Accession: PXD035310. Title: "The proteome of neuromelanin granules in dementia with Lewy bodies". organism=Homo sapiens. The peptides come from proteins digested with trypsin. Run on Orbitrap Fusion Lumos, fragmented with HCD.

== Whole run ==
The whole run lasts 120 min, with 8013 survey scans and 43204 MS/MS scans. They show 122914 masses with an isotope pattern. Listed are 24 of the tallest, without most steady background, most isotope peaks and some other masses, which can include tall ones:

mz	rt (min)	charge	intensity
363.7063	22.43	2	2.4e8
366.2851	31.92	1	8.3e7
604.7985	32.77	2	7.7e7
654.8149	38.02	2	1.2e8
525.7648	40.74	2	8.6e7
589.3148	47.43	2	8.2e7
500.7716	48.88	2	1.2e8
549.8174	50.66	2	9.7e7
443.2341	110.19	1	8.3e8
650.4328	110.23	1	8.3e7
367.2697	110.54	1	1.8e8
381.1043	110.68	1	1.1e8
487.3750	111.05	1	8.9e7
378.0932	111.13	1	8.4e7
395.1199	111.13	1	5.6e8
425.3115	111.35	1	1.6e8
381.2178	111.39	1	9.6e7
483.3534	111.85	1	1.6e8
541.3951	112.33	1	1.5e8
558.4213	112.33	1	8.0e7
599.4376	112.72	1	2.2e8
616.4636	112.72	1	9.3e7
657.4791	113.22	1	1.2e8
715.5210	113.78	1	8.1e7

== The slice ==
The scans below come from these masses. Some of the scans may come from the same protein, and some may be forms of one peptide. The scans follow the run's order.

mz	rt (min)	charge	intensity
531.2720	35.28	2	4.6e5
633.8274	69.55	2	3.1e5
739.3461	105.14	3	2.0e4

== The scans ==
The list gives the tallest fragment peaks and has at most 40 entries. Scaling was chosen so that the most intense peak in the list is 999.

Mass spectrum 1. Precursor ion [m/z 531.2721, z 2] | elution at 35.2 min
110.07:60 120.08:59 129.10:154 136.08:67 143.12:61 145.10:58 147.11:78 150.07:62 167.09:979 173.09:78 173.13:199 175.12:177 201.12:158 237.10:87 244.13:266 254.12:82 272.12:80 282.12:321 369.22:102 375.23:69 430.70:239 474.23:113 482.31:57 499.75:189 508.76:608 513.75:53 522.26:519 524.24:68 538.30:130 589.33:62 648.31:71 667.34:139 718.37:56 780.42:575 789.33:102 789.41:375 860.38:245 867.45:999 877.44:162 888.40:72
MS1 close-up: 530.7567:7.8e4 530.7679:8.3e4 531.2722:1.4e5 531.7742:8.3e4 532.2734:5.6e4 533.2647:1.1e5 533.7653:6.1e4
ID: [+57.0215]-HSLEYSLR
Confidence: 50%
Close rivals: H[+57.0215]SLEYSLR (confidence 35%)
The doubt is over which residue is modified.
Labelled peaks for the first candidate: 175.12 y1, 375.23 y3, 538.30 y4, 667.34 y5, 780.42 y6, 867.45 y7, 282.12 b2, 524.24 b4, 167.09 a1, 254.12 a2, 522.26 precursor-H2O^2, 173.13 int SL-CO, 201.12 int SL, 110.07 imm H, 136.08 imm Y

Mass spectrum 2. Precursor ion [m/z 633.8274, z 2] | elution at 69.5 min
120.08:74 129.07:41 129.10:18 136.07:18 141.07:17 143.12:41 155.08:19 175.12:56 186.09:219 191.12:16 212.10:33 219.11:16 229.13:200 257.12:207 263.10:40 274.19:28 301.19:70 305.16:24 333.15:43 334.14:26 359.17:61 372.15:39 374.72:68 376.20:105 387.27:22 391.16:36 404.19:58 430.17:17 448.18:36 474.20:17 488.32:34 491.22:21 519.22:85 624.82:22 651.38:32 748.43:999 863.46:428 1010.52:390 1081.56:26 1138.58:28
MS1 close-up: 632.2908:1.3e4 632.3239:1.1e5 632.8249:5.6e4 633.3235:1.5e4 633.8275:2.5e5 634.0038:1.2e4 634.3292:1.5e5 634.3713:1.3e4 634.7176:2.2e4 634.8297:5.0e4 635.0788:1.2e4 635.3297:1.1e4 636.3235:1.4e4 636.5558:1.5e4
ID: AGGAFDPYTLVR
Confidence: 99%
Labelled peaks: 175.12 y1, 274.19 y2, 387.27 y3, 488.32 y4, 651.38 y5, 748.43 y6, 374.72 y6^2, 863.46 y7, 1010.52 y8, 1081.56 y9, 1138.58 y10, 129.07 b2, 186.09 b3, 257.12 b4, 404.19 b5, 519.22 b6, 229.13 a4, 376.20 a5, 491.22 a6, 624.82 precursor-H2O^2, 191.12 int AF-CO, 219.11 int AF, 263.10 int FD, 333.15 int GGAF, 334.14 int AFD, 391.16 int GAFD, 120.08 imm F, 136.07 imm Y

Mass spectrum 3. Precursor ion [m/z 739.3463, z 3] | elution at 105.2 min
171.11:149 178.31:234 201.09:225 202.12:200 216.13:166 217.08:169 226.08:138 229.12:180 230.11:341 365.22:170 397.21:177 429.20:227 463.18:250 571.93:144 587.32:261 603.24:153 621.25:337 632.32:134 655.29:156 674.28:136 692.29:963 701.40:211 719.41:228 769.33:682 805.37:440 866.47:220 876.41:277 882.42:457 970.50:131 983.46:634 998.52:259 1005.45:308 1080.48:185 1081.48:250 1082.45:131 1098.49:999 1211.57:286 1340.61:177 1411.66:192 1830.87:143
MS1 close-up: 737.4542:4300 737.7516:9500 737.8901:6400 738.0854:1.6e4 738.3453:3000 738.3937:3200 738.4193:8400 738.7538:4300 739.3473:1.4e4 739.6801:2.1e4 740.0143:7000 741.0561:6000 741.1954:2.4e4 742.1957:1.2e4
ID: [+57.0215]-TAFDEAIAELDTLNEESYK
Confidence: 70%
Labelled peaks: 397.21 y3, 655.29 y5, 769.33 y6, 882.42 y7, 983.46 y8, 1098.49 y9, 1211.57 y10, 1340.61 y11, 1411.66 y12, 230.11 b2, 621.25 b5, 692.29 b6, 805.37 b7, 876.41 b8, 1005.45 b9, 1080.48 y9-H2O, 603.24 b5-H2O, 674.28 b6-H2O, 202.12 a2, 201.09 int EA, 217.08 int DT, 229.12 int LD, 429.20 int DEAI, 463.18 int AFDE, 1081.48 y9-H2O M+1

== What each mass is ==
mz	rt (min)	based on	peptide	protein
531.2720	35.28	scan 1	[+57.0215]-HSLEYSLR (site uncertain)	LSAMP
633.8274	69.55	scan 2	AGGAFDPYTLVR	SYNGR1
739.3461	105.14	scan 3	[+57.0215]-TAFDEAIAELDTLNEESYK (uncertain)	YWHAB, if the peptide is right